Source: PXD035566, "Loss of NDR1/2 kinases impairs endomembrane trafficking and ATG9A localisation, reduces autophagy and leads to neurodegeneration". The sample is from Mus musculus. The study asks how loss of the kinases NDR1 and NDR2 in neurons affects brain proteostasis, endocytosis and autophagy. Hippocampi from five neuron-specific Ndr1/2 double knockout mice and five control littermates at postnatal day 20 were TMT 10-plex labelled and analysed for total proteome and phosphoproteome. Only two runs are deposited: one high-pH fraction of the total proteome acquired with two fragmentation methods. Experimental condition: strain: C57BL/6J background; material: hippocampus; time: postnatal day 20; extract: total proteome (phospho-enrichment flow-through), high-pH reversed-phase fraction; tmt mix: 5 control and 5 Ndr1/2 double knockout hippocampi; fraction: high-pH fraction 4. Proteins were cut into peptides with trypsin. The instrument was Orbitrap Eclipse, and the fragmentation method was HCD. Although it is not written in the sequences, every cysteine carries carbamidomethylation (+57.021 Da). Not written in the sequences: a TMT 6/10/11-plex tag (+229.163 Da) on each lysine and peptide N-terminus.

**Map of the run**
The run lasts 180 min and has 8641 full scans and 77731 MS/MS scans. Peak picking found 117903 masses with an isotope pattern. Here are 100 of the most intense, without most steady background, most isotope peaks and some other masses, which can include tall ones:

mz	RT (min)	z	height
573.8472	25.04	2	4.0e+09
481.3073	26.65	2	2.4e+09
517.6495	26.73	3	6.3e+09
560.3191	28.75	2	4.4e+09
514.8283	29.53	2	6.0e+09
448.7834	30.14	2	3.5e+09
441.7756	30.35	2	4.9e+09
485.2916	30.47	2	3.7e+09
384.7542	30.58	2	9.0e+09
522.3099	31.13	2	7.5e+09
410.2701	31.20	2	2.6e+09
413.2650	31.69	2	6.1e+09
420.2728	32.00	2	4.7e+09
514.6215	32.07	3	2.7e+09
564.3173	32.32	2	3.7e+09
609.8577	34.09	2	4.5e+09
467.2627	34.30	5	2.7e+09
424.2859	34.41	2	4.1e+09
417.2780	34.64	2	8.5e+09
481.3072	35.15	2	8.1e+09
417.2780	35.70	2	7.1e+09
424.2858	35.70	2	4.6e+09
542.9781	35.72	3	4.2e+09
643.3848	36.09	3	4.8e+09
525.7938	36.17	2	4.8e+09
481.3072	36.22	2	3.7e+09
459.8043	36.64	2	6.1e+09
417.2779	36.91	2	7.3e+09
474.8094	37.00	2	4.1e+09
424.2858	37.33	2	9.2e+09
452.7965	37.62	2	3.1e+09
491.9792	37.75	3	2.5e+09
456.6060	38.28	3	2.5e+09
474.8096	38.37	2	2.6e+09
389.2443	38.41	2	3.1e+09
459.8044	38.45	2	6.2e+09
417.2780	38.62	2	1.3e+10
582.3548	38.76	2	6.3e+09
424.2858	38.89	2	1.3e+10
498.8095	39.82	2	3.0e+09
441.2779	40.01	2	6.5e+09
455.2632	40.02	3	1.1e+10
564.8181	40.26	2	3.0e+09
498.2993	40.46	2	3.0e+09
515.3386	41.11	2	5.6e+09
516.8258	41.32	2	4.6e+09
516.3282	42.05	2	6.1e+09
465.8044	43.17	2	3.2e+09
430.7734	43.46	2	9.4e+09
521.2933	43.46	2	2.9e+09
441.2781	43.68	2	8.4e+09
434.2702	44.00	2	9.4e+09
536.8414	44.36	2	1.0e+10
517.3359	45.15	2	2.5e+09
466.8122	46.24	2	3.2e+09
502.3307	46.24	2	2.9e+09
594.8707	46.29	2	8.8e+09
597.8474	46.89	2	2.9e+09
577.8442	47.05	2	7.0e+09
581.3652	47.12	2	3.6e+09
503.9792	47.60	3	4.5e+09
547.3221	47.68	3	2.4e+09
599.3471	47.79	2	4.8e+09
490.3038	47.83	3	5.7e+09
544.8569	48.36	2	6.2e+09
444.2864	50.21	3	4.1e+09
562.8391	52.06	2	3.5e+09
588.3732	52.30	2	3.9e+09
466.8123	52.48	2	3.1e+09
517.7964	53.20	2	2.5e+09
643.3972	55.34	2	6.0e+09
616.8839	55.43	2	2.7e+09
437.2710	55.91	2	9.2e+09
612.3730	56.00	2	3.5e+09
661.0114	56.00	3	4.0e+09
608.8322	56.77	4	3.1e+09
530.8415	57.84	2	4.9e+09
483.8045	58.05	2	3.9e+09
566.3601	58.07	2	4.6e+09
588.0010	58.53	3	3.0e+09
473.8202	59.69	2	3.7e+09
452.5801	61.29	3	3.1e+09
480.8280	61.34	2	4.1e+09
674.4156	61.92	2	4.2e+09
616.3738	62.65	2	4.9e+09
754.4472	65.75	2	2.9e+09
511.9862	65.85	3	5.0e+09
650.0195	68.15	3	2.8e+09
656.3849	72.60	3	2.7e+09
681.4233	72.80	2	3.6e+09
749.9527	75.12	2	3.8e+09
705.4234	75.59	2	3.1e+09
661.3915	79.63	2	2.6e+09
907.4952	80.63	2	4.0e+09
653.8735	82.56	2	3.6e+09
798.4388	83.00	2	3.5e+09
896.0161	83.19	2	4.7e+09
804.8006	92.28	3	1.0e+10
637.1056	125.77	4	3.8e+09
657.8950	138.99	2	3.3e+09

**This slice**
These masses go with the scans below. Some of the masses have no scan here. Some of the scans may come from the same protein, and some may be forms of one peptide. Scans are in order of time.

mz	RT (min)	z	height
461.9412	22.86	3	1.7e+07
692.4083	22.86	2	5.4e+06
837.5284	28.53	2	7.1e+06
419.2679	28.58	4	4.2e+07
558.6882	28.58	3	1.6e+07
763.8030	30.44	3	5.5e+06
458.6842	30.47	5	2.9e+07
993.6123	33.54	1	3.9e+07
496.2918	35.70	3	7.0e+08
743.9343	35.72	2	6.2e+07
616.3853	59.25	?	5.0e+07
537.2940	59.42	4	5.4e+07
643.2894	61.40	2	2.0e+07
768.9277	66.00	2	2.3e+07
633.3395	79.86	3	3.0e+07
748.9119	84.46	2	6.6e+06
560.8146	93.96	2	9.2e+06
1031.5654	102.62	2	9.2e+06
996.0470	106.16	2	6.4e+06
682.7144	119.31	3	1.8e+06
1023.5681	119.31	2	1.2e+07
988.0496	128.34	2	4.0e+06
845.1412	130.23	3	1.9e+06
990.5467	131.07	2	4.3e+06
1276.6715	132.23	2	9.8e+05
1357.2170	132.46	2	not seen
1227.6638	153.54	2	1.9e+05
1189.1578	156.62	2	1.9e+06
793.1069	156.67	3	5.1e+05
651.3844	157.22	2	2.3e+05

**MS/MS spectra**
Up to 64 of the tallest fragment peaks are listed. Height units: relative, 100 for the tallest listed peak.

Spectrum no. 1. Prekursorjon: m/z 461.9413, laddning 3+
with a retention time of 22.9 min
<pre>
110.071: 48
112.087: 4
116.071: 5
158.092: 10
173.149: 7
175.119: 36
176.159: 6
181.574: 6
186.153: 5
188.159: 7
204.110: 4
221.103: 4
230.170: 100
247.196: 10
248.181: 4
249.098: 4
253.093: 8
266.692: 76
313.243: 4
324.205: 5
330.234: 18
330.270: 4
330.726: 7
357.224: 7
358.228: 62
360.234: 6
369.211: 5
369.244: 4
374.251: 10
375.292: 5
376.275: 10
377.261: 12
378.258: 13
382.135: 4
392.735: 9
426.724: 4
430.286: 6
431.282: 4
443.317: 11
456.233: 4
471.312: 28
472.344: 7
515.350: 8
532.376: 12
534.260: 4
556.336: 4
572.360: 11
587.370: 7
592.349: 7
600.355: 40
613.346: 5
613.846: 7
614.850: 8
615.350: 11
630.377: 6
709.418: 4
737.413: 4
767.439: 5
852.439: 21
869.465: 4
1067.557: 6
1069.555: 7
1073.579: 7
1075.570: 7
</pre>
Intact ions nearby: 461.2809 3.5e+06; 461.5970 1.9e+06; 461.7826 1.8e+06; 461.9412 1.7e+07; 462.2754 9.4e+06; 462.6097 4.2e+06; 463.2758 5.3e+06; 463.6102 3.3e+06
Peaks accounted for: {"y1": 175.119, "y2": 532.376, "y2²⁺": 266.692, "y3²⁺": 324.205, "y4²⁺": 392.735, "b1": 358.228, "b2": 471.312, "b3": 600.355, "b4": 737.413, "b4²⁺": 369.211, "b5": 852.439, "b5²⁺": 426.724, "y1-NH3": 158.092, "y2-NH3": 515.350, "y3-NH3": 630.377, "y4-NH3": 767.439, "a1": 330.234, "a2": 443.317, "a3": 572.360, "a4": 709.418, "int. HD": 253.093, "int. EHD": 382.135, "Imm-H": 110.071, "Imm-R-NH3": 112.087, "whole tag": 230.170}
Shortlist:
1) QIEHDKR: high, 99%
Protein: Rap1 GTPase-GDP dissociation stimulator 1 (Rap1gds1, E9Q912)

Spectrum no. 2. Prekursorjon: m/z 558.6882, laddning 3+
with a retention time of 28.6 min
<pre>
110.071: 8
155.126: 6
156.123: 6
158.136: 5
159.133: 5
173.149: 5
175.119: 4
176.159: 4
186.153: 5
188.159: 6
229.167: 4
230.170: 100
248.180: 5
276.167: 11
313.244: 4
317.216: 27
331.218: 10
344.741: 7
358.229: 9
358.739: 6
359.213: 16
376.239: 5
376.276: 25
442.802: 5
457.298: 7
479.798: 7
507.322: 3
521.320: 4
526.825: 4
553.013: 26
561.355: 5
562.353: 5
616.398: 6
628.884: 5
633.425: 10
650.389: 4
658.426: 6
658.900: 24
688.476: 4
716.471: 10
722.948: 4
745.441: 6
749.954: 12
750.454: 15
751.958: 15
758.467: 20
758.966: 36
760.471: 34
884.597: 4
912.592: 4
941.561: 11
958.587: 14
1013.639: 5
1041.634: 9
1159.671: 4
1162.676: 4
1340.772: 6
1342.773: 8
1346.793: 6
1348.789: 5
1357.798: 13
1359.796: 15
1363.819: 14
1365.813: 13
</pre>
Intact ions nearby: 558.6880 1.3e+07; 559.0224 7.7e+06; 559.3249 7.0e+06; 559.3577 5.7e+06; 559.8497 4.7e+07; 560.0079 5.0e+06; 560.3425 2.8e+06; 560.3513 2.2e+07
Peaks accounted for: {"y1": 376.276, "y3": 633.425, "y3²⁺": 317.216, "y6": 958.587, "y6²⁺": 479.798, "y7²⁺": 658.426, "b1": 359.213, "b2": 716.471, "b2²⁺": 358.739, "b4": 912.592, "b5": 1041.634, "b5²⁺": 521.320, "y3-NH3": 616.398, "y4-NH3": 745.441, "y6-NH3": 941.561, "a1": 331.218, "a2": 688.476, "a4": 884.597, "a5": 1013.639, "precursor-NH3³⁺": 553.013, "whole tag": 230.170}
Shortlist:
1) EKPVETRK: high, 99%
Protein: Tropomodulin-2 (Tmod2, Q9JKK7)

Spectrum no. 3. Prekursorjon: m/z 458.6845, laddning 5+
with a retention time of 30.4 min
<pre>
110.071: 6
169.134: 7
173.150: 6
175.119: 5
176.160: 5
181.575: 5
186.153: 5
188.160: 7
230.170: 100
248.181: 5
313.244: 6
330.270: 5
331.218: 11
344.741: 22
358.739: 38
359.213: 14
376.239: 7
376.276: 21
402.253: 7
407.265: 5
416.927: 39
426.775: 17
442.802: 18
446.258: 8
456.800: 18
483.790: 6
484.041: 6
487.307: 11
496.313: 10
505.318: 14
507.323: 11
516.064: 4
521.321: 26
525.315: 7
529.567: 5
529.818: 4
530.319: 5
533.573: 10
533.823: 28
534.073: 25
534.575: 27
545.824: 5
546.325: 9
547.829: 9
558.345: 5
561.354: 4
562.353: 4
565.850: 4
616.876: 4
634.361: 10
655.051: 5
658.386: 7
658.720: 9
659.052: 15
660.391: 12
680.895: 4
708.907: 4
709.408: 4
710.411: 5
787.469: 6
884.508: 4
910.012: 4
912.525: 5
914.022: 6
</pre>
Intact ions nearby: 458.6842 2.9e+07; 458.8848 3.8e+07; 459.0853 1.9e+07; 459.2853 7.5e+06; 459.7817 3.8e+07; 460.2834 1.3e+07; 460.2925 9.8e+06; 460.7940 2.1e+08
Compared with scan 2, this peptide measures about 615.34 Da heavier. Shared peaks include scan 2's b1, b2²⁺, b5²⁺ and y1. Shifted by that mass, divided by the ion's charge: that scan's y6²⁺ to 787.469 (y9²⁺ here).
Peaks accounted for: {"y1": 376.276, "y2": 505.318, "y3": 634.361, "y4²⁺": 496.313, "y6³⁺": 416.927, "y9²⁺": 787.469, "y9³⁺": 525.315, "b1": 359.213, "b2²⁺": 358.739, "b3²⁺": 407.265, "b4²⁺": 456.800, "b5²⁺": 521.321, "y2-H2O": 487.307, "y5-NH3²⁺": 565.850, "y7-NH3²⁺": 680.895, "a1": 331.218, "whole tag": 230.170}
Shortlist:
1) EKPVETRKEEK: high, 99%
Protein: Tropomodulin-2 (Tmod2, Q9JKK7)

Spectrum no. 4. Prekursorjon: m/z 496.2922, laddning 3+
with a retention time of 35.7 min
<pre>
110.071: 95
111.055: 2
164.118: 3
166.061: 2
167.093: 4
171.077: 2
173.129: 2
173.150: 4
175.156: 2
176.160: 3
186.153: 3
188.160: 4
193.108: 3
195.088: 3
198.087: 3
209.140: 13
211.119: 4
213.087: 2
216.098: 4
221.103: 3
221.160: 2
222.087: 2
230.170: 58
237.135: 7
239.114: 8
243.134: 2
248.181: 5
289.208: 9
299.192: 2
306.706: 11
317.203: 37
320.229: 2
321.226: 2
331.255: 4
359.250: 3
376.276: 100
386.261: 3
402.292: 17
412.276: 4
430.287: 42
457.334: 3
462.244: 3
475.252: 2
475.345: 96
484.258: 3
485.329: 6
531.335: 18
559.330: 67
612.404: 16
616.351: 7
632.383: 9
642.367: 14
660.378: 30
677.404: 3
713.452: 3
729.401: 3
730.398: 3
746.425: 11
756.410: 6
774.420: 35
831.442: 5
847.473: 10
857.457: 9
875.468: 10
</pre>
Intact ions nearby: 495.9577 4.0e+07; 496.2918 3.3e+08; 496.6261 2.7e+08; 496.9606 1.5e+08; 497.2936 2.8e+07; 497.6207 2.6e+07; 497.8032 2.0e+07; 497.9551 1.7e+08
Peaks accounted for: {"y1": 376.276, "y2": 475.345, "y3": 612.404, "y3²⁺": 306.706, "y4": 713.452, "b1": 317.203, "b2": 430.287, "b3": 559.330, "b4": 660.378, "b5": 774.420, "b6": 875.468, "y1-NH3": 359.250, "y2-H2O": 457.334, "b2-H2O": 412.276, "b4-H2O": 642.367, "b5-H2O": 756.410, "b6-H2O": 857.457, "a1": 289.208, "a2": 402.292, "a3": 531.335, "a4": 632.383, "a5": 746.425, "a6": 847.473, "int. TN-H2O": 198.087, "int. HV-CO": 209.140, "int. TH-CO": 211.119, "int. TN": 216.098, "int. TH-H2O": 221.103, "int. HV": 237.135, "int. TH": 239.114, "int. LE": 243.134, "Imm-H": 110.071, "whole tag": 230.170}
Shortlist:
1) SLETNTHVK: high, 99%
Protein: Tropomodulin-2 (Tmod2, Q9JKK7)

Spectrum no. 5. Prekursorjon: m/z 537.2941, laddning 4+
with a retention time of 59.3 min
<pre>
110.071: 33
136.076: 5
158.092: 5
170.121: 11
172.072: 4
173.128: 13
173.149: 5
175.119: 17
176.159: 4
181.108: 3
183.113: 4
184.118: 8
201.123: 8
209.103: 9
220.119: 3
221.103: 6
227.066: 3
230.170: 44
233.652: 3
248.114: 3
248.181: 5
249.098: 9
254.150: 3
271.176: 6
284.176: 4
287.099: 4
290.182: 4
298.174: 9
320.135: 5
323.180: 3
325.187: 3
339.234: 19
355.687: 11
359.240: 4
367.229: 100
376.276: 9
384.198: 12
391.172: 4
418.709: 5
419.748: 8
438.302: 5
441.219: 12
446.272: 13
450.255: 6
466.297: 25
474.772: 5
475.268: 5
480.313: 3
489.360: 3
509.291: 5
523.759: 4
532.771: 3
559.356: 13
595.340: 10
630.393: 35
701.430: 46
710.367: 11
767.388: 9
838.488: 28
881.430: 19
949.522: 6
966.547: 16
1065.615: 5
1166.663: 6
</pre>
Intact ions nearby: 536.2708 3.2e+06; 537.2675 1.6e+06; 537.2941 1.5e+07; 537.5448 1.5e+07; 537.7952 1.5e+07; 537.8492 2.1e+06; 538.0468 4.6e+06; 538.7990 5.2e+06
Peaks accounted for: {"y1": 175.119, "y3": 359.240, "y4": 446.272, "y5": 559.356, "y6": 630.393, "y7": 701.430, "y8": 838.488, "y8²⁺": 419.748, "y9": 966.547, "y10": 1065.615, "y11": 1166.663, "b1": 367.229, "b1²⁺": 184.118, "b2": 466.297, "b2²⁺": 233.652, "b3": 595.340, "b3²⁺": 298.174, "b4": 710.367, "b4²⁺": 355.687, "b5": 767.388, "b5²⁺": 384.198, "b6": 881.430, "b6²⁺": 441.219, "y1-NH3": 158.092, "y2-NH3": 271.176, "y9-NH3": 949.522, "y9-H2O²⁺": 474.772, "y9-NH3²⁺": 475.268, "a1": 339.234, "a2": 438.302, "int. GN": 172.072, "int. VT-CO": 173.128, "int. HA-CO": 181.108, "int. VT-H2O": 183.113, "int. VT": 201.123, "int. HA": 209.103, "int. DGN": 287.099, "Imm-H": 110.071, "whole tag": 230.170}
Shortlist:
1) HVEDGNVTVQHAALSALR: high, 99%
Protein: Rap1 GTPase-GDP dissociation stimulator 1 (Rap1gds1, E9Q912)

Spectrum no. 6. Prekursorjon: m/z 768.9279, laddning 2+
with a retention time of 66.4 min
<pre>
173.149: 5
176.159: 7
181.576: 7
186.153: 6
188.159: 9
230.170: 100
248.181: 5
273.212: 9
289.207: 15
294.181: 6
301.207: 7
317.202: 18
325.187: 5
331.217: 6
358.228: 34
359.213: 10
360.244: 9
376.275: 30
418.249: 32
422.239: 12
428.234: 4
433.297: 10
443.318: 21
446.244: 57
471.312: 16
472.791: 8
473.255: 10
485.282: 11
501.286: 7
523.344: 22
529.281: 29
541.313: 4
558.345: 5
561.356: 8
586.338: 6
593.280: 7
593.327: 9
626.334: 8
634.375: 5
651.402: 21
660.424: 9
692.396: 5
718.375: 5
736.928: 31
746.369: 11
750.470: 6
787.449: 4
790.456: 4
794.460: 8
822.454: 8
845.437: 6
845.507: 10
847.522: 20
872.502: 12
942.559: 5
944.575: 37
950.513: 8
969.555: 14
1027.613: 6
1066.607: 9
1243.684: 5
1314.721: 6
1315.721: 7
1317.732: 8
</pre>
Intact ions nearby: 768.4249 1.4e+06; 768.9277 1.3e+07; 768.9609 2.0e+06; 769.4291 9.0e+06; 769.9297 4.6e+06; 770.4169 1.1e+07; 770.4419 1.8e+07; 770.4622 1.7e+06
Peaks accounted for: {"y1": 376.275, "y2": 523.344, "y3": 651.402, "y4": 750.470, "y5": 847.522, "y6": 944.575, "y6²⁺": 472.791, "b1": 317.202, "b2": 446.244, "b3": 593.280, "y3-NH3": 634.375, "y7-CH4SO": 1027.613, "b2-H2O": 428.234, "b3-CH4SO": 529.281, "b4-CH4SO": 626.334, "b6-CH4SO": 822.454, "b7-CH4SO": 950.513, "a1": 289.207, "a2": 418.249, "precursor-CH4SO²⁺": 736.928, "int. PPV": 294.181, "int. PVQ": 325.187, "int. PPVQ": 422.239, "whole tag": 230.170}
Shortlist:
1) SEM(+15.99)PPVQFK: high, 99%
Protein: Rap1 GTPase-GDP dissociation stimulator 1 (Rap1gds1, E9Q912)

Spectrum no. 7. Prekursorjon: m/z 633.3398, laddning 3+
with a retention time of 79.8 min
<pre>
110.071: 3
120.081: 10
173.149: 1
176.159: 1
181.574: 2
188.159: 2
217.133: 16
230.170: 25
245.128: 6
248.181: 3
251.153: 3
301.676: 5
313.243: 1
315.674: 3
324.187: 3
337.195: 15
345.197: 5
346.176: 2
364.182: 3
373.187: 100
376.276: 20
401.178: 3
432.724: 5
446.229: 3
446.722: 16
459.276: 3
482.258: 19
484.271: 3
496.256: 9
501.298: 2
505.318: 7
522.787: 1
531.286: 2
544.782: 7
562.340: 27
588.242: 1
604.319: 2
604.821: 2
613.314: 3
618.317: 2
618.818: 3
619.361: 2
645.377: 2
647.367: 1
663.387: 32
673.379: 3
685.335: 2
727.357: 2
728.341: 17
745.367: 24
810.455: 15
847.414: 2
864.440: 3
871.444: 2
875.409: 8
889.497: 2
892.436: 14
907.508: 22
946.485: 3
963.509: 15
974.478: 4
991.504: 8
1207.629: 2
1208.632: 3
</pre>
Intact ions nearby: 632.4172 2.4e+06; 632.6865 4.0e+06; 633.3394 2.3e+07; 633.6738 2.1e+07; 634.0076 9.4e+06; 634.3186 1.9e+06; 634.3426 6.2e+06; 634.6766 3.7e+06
Peaks accounted for: {"y1": 376.276, "y2": 505.318, "y3": 562.340, "y4": 663.387, "y5": 810.455, "y6": 907.508, "b1": 345.197, "b2": 501.298, "b2²⁺": 251.153, "b3²⁺": 315.674, "b4": 745.367, "b4²⁺": 373.187, "b5": 892.436, "b5²⁺": 446.722, "b6": 991.504, "b6²⁺": 496.256, "b7²⁺": 544.782, "b8²⁺": 618.317, "y4-H2O": 645.377, "y6-H2O": 889.497, "b2-NH3": 484.271, "b3-NH3": 613.314, "b4-H2O": 727.357, "b4-NH3": 728.341, "b4-H2O²⁺": 364.182, "b5-NH3": 875.409, "b6-NH3": 974.478, "a5": 864.440, "a6": 963.509, "int. PF-CO": 217.133, "int. PF": 245.128, "int. PFT": 346.176, "int. RED": 401.178, "Imm-F": 120.081, "whole tag": 230.170}
Shortlist:
1) DREDFVPFTGEK: high, 99%
Protein: Tropomodulin-2 (Tmod2, Q9JKK7)

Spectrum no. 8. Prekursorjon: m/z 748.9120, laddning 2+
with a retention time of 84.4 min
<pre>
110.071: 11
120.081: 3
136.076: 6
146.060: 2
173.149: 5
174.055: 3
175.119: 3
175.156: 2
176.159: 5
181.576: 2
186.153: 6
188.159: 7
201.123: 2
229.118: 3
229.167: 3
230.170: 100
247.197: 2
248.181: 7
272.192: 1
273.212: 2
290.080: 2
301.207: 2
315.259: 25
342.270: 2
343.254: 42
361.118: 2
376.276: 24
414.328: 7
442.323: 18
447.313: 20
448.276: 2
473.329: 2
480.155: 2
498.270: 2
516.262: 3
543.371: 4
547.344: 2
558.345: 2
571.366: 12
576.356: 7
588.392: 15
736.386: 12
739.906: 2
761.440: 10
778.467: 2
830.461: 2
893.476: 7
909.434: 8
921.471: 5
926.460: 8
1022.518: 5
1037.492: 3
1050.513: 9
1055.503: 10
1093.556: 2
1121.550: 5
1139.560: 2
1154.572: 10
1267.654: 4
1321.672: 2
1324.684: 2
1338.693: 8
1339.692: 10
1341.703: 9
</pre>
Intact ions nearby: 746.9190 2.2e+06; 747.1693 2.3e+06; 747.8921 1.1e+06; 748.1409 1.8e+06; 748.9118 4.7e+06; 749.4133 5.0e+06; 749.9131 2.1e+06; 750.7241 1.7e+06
Peaks accounted for: {"y1": 376.276, "y2": 447.313, "y3": 576.356, "y4": 736.386, "y5": 926.460, "y6": 1055.503, "y7": 1154.572, "b1": 343.254, "b2": 442.323, "b3": 571.366, "b4": 761.440, "b5": 921.471, "b6": 1050.513, "b7": 1121.550, "y3-H2O": 558.345, "y5-NH3": 909.434, "y6-H2O": 1037.492, "a1": 315.259, "a2": 414.328, "a3": 543.371, "a5": 893.476, "a6": 1022.518, "a7": 1093.556, "precursor-H2O²⁺": 739.906, "int. VE-CO": 201.123, "int. VE": 229.118, "int. CE": 290.080, "int. CEA": 361.118, "int. EW(+3.99)C": 480.155, "whole tag": 230.170}
Shortlist:
1) LVEW(+3.99)CEAK: fairly high, 90%
Protein: Rap1 GTPase-GDP dissociation stimulator 1 (Rap1gds1, E9Q912)

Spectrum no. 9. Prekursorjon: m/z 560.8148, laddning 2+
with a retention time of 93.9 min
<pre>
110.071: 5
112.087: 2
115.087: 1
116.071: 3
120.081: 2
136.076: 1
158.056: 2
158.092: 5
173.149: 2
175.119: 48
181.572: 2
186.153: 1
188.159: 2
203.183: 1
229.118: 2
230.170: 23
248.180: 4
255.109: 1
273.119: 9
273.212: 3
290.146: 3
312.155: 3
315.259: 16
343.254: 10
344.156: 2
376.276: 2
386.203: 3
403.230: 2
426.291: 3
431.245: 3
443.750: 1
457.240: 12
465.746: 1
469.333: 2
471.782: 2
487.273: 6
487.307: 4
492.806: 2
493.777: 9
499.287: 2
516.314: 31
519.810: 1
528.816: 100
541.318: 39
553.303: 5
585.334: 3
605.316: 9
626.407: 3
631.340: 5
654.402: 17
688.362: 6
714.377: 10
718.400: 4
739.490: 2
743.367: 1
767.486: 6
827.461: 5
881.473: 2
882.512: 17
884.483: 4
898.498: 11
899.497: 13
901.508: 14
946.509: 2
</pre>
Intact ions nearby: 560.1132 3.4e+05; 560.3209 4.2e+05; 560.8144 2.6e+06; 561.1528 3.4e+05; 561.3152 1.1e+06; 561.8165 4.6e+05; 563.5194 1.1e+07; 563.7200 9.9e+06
Peaks accounted for: {"y1": 175.119, "y2": 290.146, "y3": 403.230, "y4": 516.314, "y5": 631.340, "b1": 343.254, "b3": 605.316, "b4": 718.400, "b6": 946.509, "y1-NH3": 158.092, "y2-NH3": 273.119, "y3-NH3": 386.203, "y4-NH3": 499.287, "y6-CH4SO": 714.377, "b2-CH4SO": 426.291, "b3-CH4SO": 541.318, "b4-CH4SO": 654.402, "b5-CH4SO": 767.486, "b6-CH4SO": 882.512, "a1": 315.259, "precursor-CH4SO²⁺": 528.816, "Imm-R-NH3": 112.087, "whole tag": 230.170}
Shortlist:
1) LM(+15.99)DLLDR: high, 99%
Protein: Rap1 GTPase-GDP dissociation stimulator 1 (Rap1gds1, E9Q912)

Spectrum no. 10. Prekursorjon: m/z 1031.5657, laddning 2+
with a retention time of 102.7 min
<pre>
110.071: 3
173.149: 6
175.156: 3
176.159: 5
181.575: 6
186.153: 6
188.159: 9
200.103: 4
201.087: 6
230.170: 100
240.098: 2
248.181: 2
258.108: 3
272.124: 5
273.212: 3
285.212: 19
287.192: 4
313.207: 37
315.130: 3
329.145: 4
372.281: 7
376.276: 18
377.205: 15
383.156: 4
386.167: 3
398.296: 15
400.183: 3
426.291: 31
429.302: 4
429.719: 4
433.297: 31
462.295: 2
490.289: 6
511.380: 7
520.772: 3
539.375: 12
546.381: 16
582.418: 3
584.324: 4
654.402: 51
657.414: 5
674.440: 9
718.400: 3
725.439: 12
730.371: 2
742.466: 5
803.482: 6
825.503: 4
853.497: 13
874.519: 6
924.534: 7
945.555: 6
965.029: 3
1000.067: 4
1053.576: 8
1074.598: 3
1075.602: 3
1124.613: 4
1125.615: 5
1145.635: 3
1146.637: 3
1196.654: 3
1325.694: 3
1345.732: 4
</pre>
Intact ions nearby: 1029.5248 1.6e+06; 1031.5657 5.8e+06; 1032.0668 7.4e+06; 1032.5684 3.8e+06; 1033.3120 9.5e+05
Peaks accounted for: {"y1": 376.276, "y2": 433.297, "y3": 546.381, "y4": 674.440, "y5": 803.482, "y6": 874.519, "y7": 945.555, "y8": 1074.598, "y9": 1145.635, "b1": 377.205, "b2": 490.289, "b4": 718.400, "y4-NH3": 657.414, "b2-CH4SO": 426.291, "b3-CH4SO": 539.375, "b4-CH4SO": 654.402, "b5-CH4SO": 725.439, "b6-CH4SO": 853.497, "b7-CH4SO": 924.534, "b8-CH4SO": 1053.576, "b9-CH4SO": 1124.613, "a2": 462.295, "int. AEA": 272.124, "int. DAQ": 315.130, "int. QAE": 329.145, "int. DAQA": 386.167, "int. AQAE": 400.183, "whole tag": 230.170, "y8+i": 1075.602, "b9-CH4SO+i": 1125.615, "y9+i": 1146.637}
Shortlist:
1) M(+15.99)LIDAQAEAAEQLGK: high, 99%
Protein: Rap1 GTPase-GDP dissociation stimulator 1 (Rap1gds1, E9Q912)

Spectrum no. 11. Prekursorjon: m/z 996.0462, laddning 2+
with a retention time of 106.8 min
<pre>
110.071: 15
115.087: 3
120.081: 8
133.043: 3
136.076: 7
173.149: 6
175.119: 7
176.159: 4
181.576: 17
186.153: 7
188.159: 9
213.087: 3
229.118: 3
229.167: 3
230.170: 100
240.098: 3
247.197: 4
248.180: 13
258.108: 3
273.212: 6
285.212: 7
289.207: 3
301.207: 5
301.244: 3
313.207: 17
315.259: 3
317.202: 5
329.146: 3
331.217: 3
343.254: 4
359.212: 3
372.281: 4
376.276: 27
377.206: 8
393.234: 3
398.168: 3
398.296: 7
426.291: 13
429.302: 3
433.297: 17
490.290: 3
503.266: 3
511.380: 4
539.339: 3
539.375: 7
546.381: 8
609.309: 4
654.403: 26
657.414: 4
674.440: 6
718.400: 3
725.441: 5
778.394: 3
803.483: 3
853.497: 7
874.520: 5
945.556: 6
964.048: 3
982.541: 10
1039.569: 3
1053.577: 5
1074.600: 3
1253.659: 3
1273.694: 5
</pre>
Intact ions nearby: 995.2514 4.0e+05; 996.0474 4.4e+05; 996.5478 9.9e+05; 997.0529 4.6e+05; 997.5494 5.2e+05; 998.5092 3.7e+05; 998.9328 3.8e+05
Peaks accounted for: {"y1": 376.276, "y2": 433.297, "y3": 546.381, "y4": 674.440, "y5": 803.483, "y6": 874.520, "y7": 945.556, "y8": 1074.600, "y10": 1273.694, "b1": 377.206, "b2": 490.290, "b4": 718.400, "y4-NH3": 657.414, "b2-CH4SO": 426.291, "b3-CH4SO": 539.375, "b4-CH4SO": 654.403, "b5-CH4SO": 725.441, "b6-CH4SO": 853.497, "b7-CH4SO": 982.541, "b8-CH4SO": 1053.577, "b10-CH4SO": 1253.659, "precursor-CH4SO²⁺": 964.048, "whole tag": 230.170}
Shortlist:
1) M(+15.99)LIDAQEAAEQLGK: high, 99%
Protein: a variant or close relative of Rap1 GTPase-GDP dissociation stimulator 1 (Rap1gds1, E9Q912)

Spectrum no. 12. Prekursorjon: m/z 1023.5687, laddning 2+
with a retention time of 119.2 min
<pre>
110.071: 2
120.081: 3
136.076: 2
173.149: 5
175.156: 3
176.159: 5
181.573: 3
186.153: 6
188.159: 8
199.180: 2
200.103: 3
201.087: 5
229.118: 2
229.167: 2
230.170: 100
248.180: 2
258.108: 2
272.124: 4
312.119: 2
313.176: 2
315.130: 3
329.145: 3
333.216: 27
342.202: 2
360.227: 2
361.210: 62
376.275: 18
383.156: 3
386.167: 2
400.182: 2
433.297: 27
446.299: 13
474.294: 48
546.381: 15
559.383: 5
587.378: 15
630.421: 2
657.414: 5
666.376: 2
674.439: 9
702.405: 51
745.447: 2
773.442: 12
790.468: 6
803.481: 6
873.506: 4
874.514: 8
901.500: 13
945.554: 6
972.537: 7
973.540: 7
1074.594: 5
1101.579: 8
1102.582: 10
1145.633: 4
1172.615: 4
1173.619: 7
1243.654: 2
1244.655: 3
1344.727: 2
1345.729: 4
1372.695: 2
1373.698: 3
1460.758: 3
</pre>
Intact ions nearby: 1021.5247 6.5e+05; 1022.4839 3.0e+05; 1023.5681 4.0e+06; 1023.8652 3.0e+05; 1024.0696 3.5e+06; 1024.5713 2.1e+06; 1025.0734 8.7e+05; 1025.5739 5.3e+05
Against scan 10, this peptide measures about 15.99 Da lighter. Shared peaks include that scan's y2, y3, y4, y5, y6, y7, y8 and y9. Moved by the same mass: scan 10's b1 to 361.210, b2 to 474.294, b4 to 702.405.
Peaks accounted for: {"y1": 376.275, "y2": 433.297, "y3": 546.381, "y4": 674.439, "y5": 803.481, "y6": 874.514, "y7": 945.554, "y8": 1074.594, "y9": 1145.633, "y11": 1344.727, "b1": 361.210, "b2": 474.294, "b3": 587.378, "b4": 702.405, "b5": 773.442, "b6": 901.500, "b7": 972.537, "b8": 1101.579, "b9": 1172.615, "b10": 1243.654, "b11": 1372.695, "y4-NH3": 657.414, "a1": 333.216, "a2": 446.299, "a3": 559.383, "a5": 745.447, "a6": 873.506, "int. AQ": 200.103, "int. AE": 201.087, "int. ID": 229.118, "int. EQ": 258.108, "int. AEA": 272.124, "int. DAQ": 315.130, "int. QAE": 329.145, "int. LID": 342.202, "int. DAQA": 386.167, "int. AQAE": 400.182, "whole tag": 230.170, "b7+i": 973.540, "b8+i": 1102.582, "b10+i": 1244.655}
Shortlist:
1) MLIDAQAEAAEQLGK: high, 99%
Protein: Rap1 GTPase-GDP dissociation stimulator 1 (Rap1gds1, E9Q912)

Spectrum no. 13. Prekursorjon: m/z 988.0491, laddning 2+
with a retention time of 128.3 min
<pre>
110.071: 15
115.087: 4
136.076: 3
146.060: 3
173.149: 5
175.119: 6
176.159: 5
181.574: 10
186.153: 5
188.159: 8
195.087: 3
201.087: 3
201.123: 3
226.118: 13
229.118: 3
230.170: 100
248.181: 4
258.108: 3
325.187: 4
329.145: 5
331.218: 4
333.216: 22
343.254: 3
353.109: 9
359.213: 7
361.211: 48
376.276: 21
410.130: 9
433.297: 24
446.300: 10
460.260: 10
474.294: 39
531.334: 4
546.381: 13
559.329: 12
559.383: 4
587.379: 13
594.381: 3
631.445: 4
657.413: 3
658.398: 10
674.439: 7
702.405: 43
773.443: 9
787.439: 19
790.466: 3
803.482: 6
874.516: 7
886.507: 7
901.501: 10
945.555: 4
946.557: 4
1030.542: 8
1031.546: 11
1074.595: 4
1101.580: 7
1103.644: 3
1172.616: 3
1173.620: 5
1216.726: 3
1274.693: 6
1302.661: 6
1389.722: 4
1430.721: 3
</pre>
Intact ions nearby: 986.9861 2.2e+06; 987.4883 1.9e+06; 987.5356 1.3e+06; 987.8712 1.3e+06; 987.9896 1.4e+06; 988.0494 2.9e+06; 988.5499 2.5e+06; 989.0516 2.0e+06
Relative to scan 11, this peptide measures about 15.99 Da lighter. The peaks in common include scan 11's y1, y2, y3, y4, y5, y6, y7 and y8. Moved by the same mass: scan 11's b1 to 361.211, b2 to 474.294, b4 to 702.405.
Peaks accounted for: {"y1": 376.276, "y2": 433.297, "y3": 546.381, "y4": 674.439, "y5": 803.482, "y6": 874.516, "y7": 945.555, "y8": 1074.595, "b1": 361.211, "b2": 474.294, "b3": 587.379, "b4": 702.405, "b5": 773.443, "b6": 901.501, "b7": 1030.542, "b8": 1101.580, "b9": 1172.616, "y4-NH3": 657.413, "a1": 333.216, "a2": 446.300, "a3": 559.383, "int. EA": 201.087, "int. ID-CO": 201.123, "int. ID": 229.118, "int. QE": 258.108, "int. AQE": 329.145, "whole tag": 230.170, "y7+i": 946.557}
Shortlist:
1) MLIDAQEAAEQLGK: high, 99%
Protein: a variant or close relative of Rap1 GTPase-GDP dissociation stimulator 1 (Rap1gds1, E9Q912)

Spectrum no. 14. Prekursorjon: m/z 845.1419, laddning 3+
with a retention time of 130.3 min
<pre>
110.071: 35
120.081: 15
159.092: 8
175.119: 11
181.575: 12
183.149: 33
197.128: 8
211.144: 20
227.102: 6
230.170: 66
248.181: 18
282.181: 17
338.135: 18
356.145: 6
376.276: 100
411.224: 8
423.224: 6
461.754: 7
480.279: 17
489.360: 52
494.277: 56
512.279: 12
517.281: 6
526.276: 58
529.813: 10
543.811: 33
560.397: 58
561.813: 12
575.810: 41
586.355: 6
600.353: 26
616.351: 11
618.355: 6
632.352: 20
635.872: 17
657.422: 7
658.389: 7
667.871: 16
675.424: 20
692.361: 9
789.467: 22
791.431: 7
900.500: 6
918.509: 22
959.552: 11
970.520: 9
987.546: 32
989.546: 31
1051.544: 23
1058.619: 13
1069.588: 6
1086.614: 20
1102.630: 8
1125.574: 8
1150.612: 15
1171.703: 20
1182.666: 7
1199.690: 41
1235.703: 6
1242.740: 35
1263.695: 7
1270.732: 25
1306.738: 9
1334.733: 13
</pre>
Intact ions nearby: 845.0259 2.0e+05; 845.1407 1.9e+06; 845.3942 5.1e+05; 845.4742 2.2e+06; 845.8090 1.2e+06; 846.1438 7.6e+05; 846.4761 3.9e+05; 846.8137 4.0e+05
Peaks accounted for: {"y1": 376.276, "y2": 489.360, "y3": 560.397, "y4": 675.424, "y5": 789.467, "y6": 918.509, "y7": 989.546, "y8": 1102.630, "y9": 1199.690, "y10": 1270.732, "b5²⁺": 461.754, "b6": 1051.544, "b6²⁺": 526.276, "b7": 1150.612, "b7²⁺": 575.810, "b8": 1263.695, "b8²⁺": 632.352, "b9": 1334.733, "b9²⁺": 667.871, "y6-H2O": 900.500, "y9-NH3": 1182.666, "b6-CH4SO": 987.546, "b7-CH4SO": 1086.614, "a8": 1235.703, "a9": 1306.738, "int. PL-CO": 183.149, "int. PL": 211.144, "int. LAP": 282.181, "int. PLAE": 411.224, "Imm-F": 120.081, "whole tag": 230.170}
Shortlist:
1) REM(+15.99)IFEVLAPLAENDAIK: high, 99%
Protein: Rap1 GTPase-GDP dissociation stimulator 1 (Rap1gds1, E9Q912)

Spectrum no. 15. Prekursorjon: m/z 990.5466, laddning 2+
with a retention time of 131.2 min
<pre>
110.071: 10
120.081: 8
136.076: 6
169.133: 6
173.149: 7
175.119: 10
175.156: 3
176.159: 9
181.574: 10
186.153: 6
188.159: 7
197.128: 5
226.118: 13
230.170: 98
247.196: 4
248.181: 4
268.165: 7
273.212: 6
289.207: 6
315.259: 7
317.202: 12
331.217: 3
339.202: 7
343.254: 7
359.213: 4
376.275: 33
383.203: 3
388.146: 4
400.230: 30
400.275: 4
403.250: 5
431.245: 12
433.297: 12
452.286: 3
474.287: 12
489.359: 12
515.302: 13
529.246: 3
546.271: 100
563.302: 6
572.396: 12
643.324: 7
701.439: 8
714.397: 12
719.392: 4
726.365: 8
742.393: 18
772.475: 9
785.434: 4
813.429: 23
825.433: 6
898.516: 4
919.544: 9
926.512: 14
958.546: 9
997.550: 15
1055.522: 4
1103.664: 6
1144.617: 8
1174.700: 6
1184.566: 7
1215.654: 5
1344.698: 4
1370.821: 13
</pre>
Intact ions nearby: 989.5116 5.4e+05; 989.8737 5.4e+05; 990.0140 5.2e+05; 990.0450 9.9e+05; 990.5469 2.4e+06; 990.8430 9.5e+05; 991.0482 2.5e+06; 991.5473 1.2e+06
Peaks accounted for: {"y1": 376.275, "y2": 489.359, "b1": 317.202, "b2": 431.245, "b3": 546.271, "b4": 643.324, "b5": 742.393, "b6": 813.429, "b7": 926.512, "b8": 997.550, "b9": 1144.617, "b10": 1215.654, "b11": 1344.698, "y3-CH4SO": 572.396, "y4-CH4SO": 701.439, "y5-CH4SO": 772.475, "y6-CH4SO": 919.544, "y8-CH4SO": 1103.664, "y9-CH4SO": 1174.700, "y11-CH4SO": 1370.821, "b3-NH3": 529.246, "a1": 289.207, "a2": 403.250, "a5": 714.397, "a6": 785.434, "a7": 898.516, "precursor-CH4SO²⁺": 958.546, "int. PVA": 268.165, "int. PVALA": 452.286, "Imm-F": 120.081, "whole tag": 230.170}
Shortlist:
1) SNDPVALAFAEM(+15.99)LK: high, 99%
Protein: Tropomodulin-2 (Tmod2, Q9JKK7)

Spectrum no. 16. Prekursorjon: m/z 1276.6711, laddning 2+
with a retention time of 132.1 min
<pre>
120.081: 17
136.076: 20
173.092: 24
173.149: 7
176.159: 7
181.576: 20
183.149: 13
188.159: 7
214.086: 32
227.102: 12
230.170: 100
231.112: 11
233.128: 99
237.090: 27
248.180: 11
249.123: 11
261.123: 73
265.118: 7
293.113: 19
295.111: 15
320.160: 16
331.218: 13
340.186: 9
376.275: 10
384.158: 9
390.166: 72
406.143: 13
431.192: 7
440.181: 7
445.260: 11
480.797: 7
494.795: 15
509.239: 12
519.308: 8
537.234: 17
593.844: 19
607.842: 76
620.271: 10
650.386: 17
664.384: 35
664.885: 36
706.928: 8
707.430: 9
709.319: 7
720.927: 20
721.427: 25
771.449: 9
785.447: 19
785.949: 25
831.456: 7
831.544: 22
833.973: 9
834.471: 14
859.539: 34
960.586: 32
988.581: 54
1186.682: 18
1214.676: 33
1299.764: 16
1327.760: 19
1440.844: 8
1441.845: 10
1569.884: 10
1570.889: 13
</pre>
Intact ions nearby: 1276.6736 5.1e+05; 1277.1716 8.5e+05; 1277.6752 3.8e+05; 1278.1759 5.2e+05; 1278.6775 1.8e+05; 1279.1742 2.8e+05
Peaks accounted for: {"y2": 237.090, "y3": 384.158, "b1": 331.218, "b2": 445.260, "b4": 859.539, "b5": 988.581, "b7": 1214.676, "b8": 1327.760, "b9": 1440.844, "b9²⁺": 720.927, "b10": 1569.884, "b10²⁺": 785.447, "b11²⁺": 833.973, "y2-CH4SO": 173.092, "y3-CH4SO": 320.160, "y6-CH4SO": 709.319, "a4": 831.544, "a5": 960.586, "a7": 1186.682, "a8": 1299.764, "int. PEL": 340.186, "int. PYE": 390.166, "int. YEF": 440.181, "int. PYEF": 537.234, "Imm-F": 120.081, "Imm-Y": 136.076, "whole tag": 230.170, "b9²⁺+i": 721.427, "b10²⁺+i": 785.949, "b11²⁺+i": 834.471, "b9+i": 1441.845, "b10+i": 1570.889}
Shortlist:
1) TNGKEPELLEPIPYEFM(+15.99)A: high, 99%
Protein: Large ribosomal subunit protein eL21 (Rpl21, O09167)

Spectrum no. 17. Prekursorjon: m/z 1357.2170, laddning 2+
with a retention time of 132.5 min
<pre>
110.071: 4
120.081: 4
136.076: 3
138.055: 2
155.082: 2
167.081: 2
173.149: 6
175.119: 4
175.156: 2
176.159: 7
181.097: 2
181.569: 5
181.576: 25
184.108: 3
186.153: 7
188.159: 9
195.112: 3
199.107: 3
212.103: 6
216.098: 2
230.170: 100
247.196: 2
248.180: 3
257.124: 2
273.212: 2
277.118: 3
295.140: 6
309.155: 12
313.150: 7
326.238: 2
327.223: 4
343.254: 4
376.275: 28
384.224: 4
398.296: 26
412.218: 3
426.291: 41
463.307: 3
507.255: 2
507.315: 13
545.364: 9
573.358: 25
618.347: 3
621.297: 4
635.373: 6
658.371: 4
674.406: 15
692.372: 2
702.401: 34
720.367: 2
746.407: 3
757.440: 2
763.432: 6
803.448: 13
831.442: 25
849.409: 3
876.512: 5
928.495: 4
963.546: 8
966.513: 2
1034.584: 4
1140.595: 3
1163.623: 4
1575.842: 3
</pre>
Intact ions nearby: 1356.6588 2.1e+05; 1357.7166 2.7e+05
Peaks accounted for: {"y1": 376.275, "y2": 507.315, "y3": 635.373, "y4": 763.432, "y5": 876.512, "y6": 963.546, "y7": 1034.584, "y8": 1163.623, "b1": 327.223, "b2": 426.291, "b3": 573.358, "b4": 702.401, "b5": 831.442, "b6": 928.495, "y3-NH3": 618.347, "y4-NH3": 746.407, "a2": 398.296, "a3": 545.364, "a4": 674.406, "a5": 803.448, "int. PT-H2O": 181.097, "int. PN-CO": 184.108, "int. PP": 195.112, "int. PT": 199.107, "int. PN": 212.103, "int. TN": 216.098, "int. QQ": 257.124, "int. FE": 277.118, "int. NPT-H2O": 295.140, "int. PPN": 309.155, "int. NPT": 313.150, "int. PTNV": 412.218, "int. PPNPT": 507.255, "int. PPNPTN": 621.297, "Imm-F": 120.081, "whole tag": 230.170}
Shortlist:
1) PVFEEPPNPTNVEASLQQMK: high, 99%
Protein: Tropomodulin-2 (Tmod2, Q9JKK7)

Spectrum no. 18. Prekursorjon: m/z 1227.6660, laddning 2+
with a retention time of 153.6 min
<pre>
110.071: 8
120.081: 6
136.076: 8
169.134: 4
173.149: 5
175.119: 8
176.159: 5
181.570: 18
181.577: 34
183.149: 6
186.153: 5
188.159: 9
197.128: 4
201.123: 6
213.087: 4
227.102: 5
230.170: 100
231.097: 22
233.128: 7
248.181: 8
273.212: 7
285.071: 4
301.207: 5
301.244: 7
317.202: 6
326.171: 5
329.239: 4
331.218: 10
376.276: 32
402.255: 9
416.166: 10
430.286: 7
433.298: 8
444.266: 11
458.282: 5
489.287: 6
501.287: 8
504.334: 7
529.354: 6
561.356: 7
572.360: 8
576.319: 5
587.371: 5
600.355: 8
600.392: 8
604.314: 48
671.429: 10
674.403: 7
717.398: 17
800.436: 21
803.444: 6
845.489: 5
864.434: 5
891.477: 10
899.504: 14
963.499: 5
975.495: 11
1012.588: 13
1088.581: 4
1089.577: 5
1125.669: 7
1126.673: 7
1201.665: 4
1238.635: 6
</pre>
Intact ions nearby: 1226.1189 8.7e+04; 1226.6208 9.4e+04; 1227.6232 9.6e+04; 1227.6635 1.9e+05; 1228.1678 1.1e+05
Peaks accounted for: {"y1": 376.276, "y2": 504.334, "b1": 331.218, "b2": 402.255, "b3": 489.287, "b4": 604.314, "b5": 717.398, "b6": 864.434, "b7": 963.499, "y3-CH4SO": 587.371, "y4-CH4SO": 674.403, "y5-CH4SO": 803.444, "y7-CH4SO": 975.495, "y8-CH4SO": 1088.581, "y9-CH4SO": 1201.665, "b6-CH4SO": 800.436, "b7-CH4SO": 899.504, "b8-CH4SO": 1012.588, "b9-CH4SO": 1125.669, "a4": 576.319, "whole tag": 230.170, "y8-CH4SO+i": 1089.577, "b9-CH4SO+i": 1126.673}
Shortlist:
1) TASDLM(+15.99)VLLLLGDESM(+15.99)QK: high, 99%
Protein: Rap1 GTPase-GDP dissociation stimulator 1 (Rap1gds1, E9Q912)

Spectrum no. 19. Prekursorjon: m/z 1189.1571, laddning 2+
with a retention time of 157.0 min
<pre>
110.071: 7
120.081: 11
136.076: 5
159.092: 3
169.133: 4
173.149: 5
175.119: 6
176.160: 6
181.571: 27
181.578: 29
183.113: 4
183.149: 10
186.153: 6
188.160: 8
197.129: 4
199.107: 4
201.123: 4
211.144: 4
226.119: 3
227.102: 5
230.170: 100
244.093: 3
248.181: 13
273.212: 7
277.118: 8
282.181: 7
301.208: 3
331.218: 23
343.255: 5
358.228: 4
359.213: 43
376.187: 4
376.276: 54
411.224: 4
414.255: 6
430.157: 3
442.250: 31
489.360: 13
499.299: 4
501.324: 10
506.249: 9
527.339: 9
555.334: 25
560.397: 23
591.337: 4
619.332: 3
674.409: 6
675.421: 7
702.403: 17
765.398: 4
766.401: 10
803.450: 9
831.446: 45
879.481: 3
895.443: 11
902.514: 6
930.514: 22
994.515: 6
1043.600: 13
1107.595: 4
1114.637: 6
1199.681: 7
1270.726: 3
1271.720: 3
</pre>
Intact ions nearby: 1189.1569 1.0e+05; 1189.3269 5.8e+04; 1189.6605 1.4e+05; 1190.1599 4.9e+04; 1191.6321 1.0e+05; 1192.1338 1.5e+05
Relative to scan 14, this peptide measures about 156.10 Da lighter. Recurring here: that scan's y1, y2, y3, y4, y9 and y10. Shifted by that mass: scan 14's b6 to 895.443 (b5 here), b7 to 994.515 (b6 here), b8 to 1107.595 (b7 here).
Peaks accounted for: {"y1": 376.276, "y2": 489.360, "y3": 560.397, "y4": 675.421, "y9": 1199.681, "y10": 1270.726, "b1": 359.213, "b2": 506.249, "b3": 619.332, "b4": 766.401, "b5": 895.443, "b6": 994.515, "b7": 1107.595, "b2-CH4SO": 442.250, "b3-CH4SO": 555.334, "b4-CH4SO": 702.403, "b5-CH4SO": 831.446, "b6-CH4SO": 930.514, "b7-CH4SO": 1043.600, "b8-CH4SO": 1114.637, "a1": 331.218, "a3": 591.337, "int. LAP": 282.181, "int. FEV": 376.187, "int. PLAE": 411.224, "int. AEND": 430.157, "Imm-F": 120.081, "whole tag": 230.170, "y10+i": 1271.720}
Shortlist:
1) EM(+15.99)IFEVLAPLAENDAIK: high, 99%
Protein: Rap1 GTPase-GDP dissociation stimulator 1 (Rap1gds1, E9Q912)

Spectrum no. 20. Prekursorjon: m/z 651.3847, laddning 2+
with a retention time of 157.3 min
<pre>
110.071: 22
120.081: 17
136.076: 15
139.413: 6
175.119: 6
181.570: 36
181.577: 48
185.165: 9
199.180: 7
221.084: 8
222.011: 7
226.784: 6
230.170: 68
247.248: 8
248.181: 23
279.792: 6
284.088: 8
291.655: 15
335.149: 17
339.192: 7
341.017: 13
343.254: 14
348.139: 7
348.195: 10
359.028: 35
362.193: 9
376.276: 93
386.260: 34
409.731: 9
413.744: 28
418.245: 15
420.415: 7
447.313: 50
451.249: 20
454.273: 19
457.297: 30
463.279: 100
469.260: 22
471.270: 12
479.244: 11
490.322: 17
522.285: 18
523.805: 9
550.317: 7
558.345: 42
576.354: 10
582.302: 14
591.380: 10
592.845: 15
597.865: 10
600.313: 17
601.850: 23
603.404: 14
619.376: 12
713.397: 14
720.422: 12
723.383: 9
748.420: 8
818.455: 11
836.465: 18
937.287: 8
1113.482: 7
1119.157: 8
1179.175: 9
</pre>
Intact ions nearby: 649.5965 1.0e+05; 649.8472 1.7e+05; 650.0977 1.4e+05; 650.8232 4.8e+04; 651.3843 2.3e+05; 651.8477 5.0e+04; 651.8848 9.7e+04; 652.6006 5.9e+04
Peaks accounted for: nothing assigned
Shortlist: unassigned

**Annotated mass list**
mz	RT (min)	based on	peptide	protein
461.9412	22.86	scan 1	QIEHDKR	Rap1gds1
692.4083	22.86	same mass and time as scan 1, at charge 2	QIEHDKR	Rap1gds1
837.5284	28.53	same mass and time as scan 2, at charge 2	EKPVETRK	Tmod2
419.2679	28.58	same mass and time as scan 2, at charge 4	EKPVETRK	Tmod2
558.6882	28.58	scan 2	EKPVETRK	Tmod2
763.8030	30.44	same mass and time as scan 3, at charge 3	EKPVETRKEEK	Tmod2
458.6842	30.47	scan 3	EKPVETRKEEK	Tmod2
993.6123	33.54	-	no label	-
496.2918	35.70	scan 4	SLETNTHVK	Tmod2
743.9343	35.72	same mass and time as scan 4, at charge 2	SLETNTHVK	Tmod2
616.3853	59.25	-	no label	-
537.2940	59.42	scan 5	HVEDGNVTVQHAALSALR	Rap1gds1
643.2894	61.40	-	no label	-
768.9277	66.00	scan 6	SEM(+15.99)PPVQFK	Rap1gds1
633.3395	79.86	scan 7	DREDFVPFTGEK	Tmod2
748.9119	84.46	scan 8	LVEW(+3.99)CEAK	Rap1gds1
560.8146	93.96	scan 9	LM(+15.99)DLLDR	Rap1gds1
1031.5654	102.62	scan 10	M(+15.99)LIDAQAEAAEQLGK	Rap1gds1
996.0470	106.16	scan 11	M(+15.99)LIDAQEAAEQLGK	a variant or close relative of Rap1gds1
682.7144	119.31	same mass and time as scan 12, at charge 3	MLIDAQAEAAEQLGK	Rap1gds1
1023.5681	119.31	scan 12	MLIDAQAEAAEQLGK	Rap1gds1
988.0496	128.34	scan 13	MLIDAQEAAEQLGK	a variant or close relative of Rap1gds1
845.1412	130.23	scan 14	REM(+15.99)IFEVLAPLAENDAIK	Rap1gds1
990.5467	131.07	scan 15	SNDPVALAFAEM(+15.99)LK	Tmod2
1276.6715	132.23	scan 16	TNGKEPELLEPIPYEFM(+15.99)A	Rpl21
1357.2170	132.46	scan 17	PVFEEPPNPTNVEASLQQMK	Tmod2
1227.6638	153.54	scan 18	TASDLM(+15.99)VLLLLGDESM(+15.99)QK	Rap1gds1
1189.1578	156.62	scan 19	EM(+15.99)IFEVLAPLAENDAIK	Rap1gds1
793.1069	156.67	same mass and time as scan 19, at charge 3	EM(+15.99)IFEVLAPLAENDAIK	Rap1gds1
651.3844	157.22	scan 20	no label	-

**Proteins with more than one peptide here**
- Scans 1, 5, 6, 8, 9, 10, 11, 12, 13, 14, 18 and 19: 10 peptides of Rap1 GTPase-GDP dissociation stimulator 1 (Rap1gds1, E9Q912) or of its close relatives.
- Scans 2, 3, 4, 7, 15 and 17: 6 peptides of Tropomodulin-2 (Tmod2, Q9JKK7). These scans cover residues 82-93, 102-112, 174-193, 221-229 and 238-251 of its 351 residues.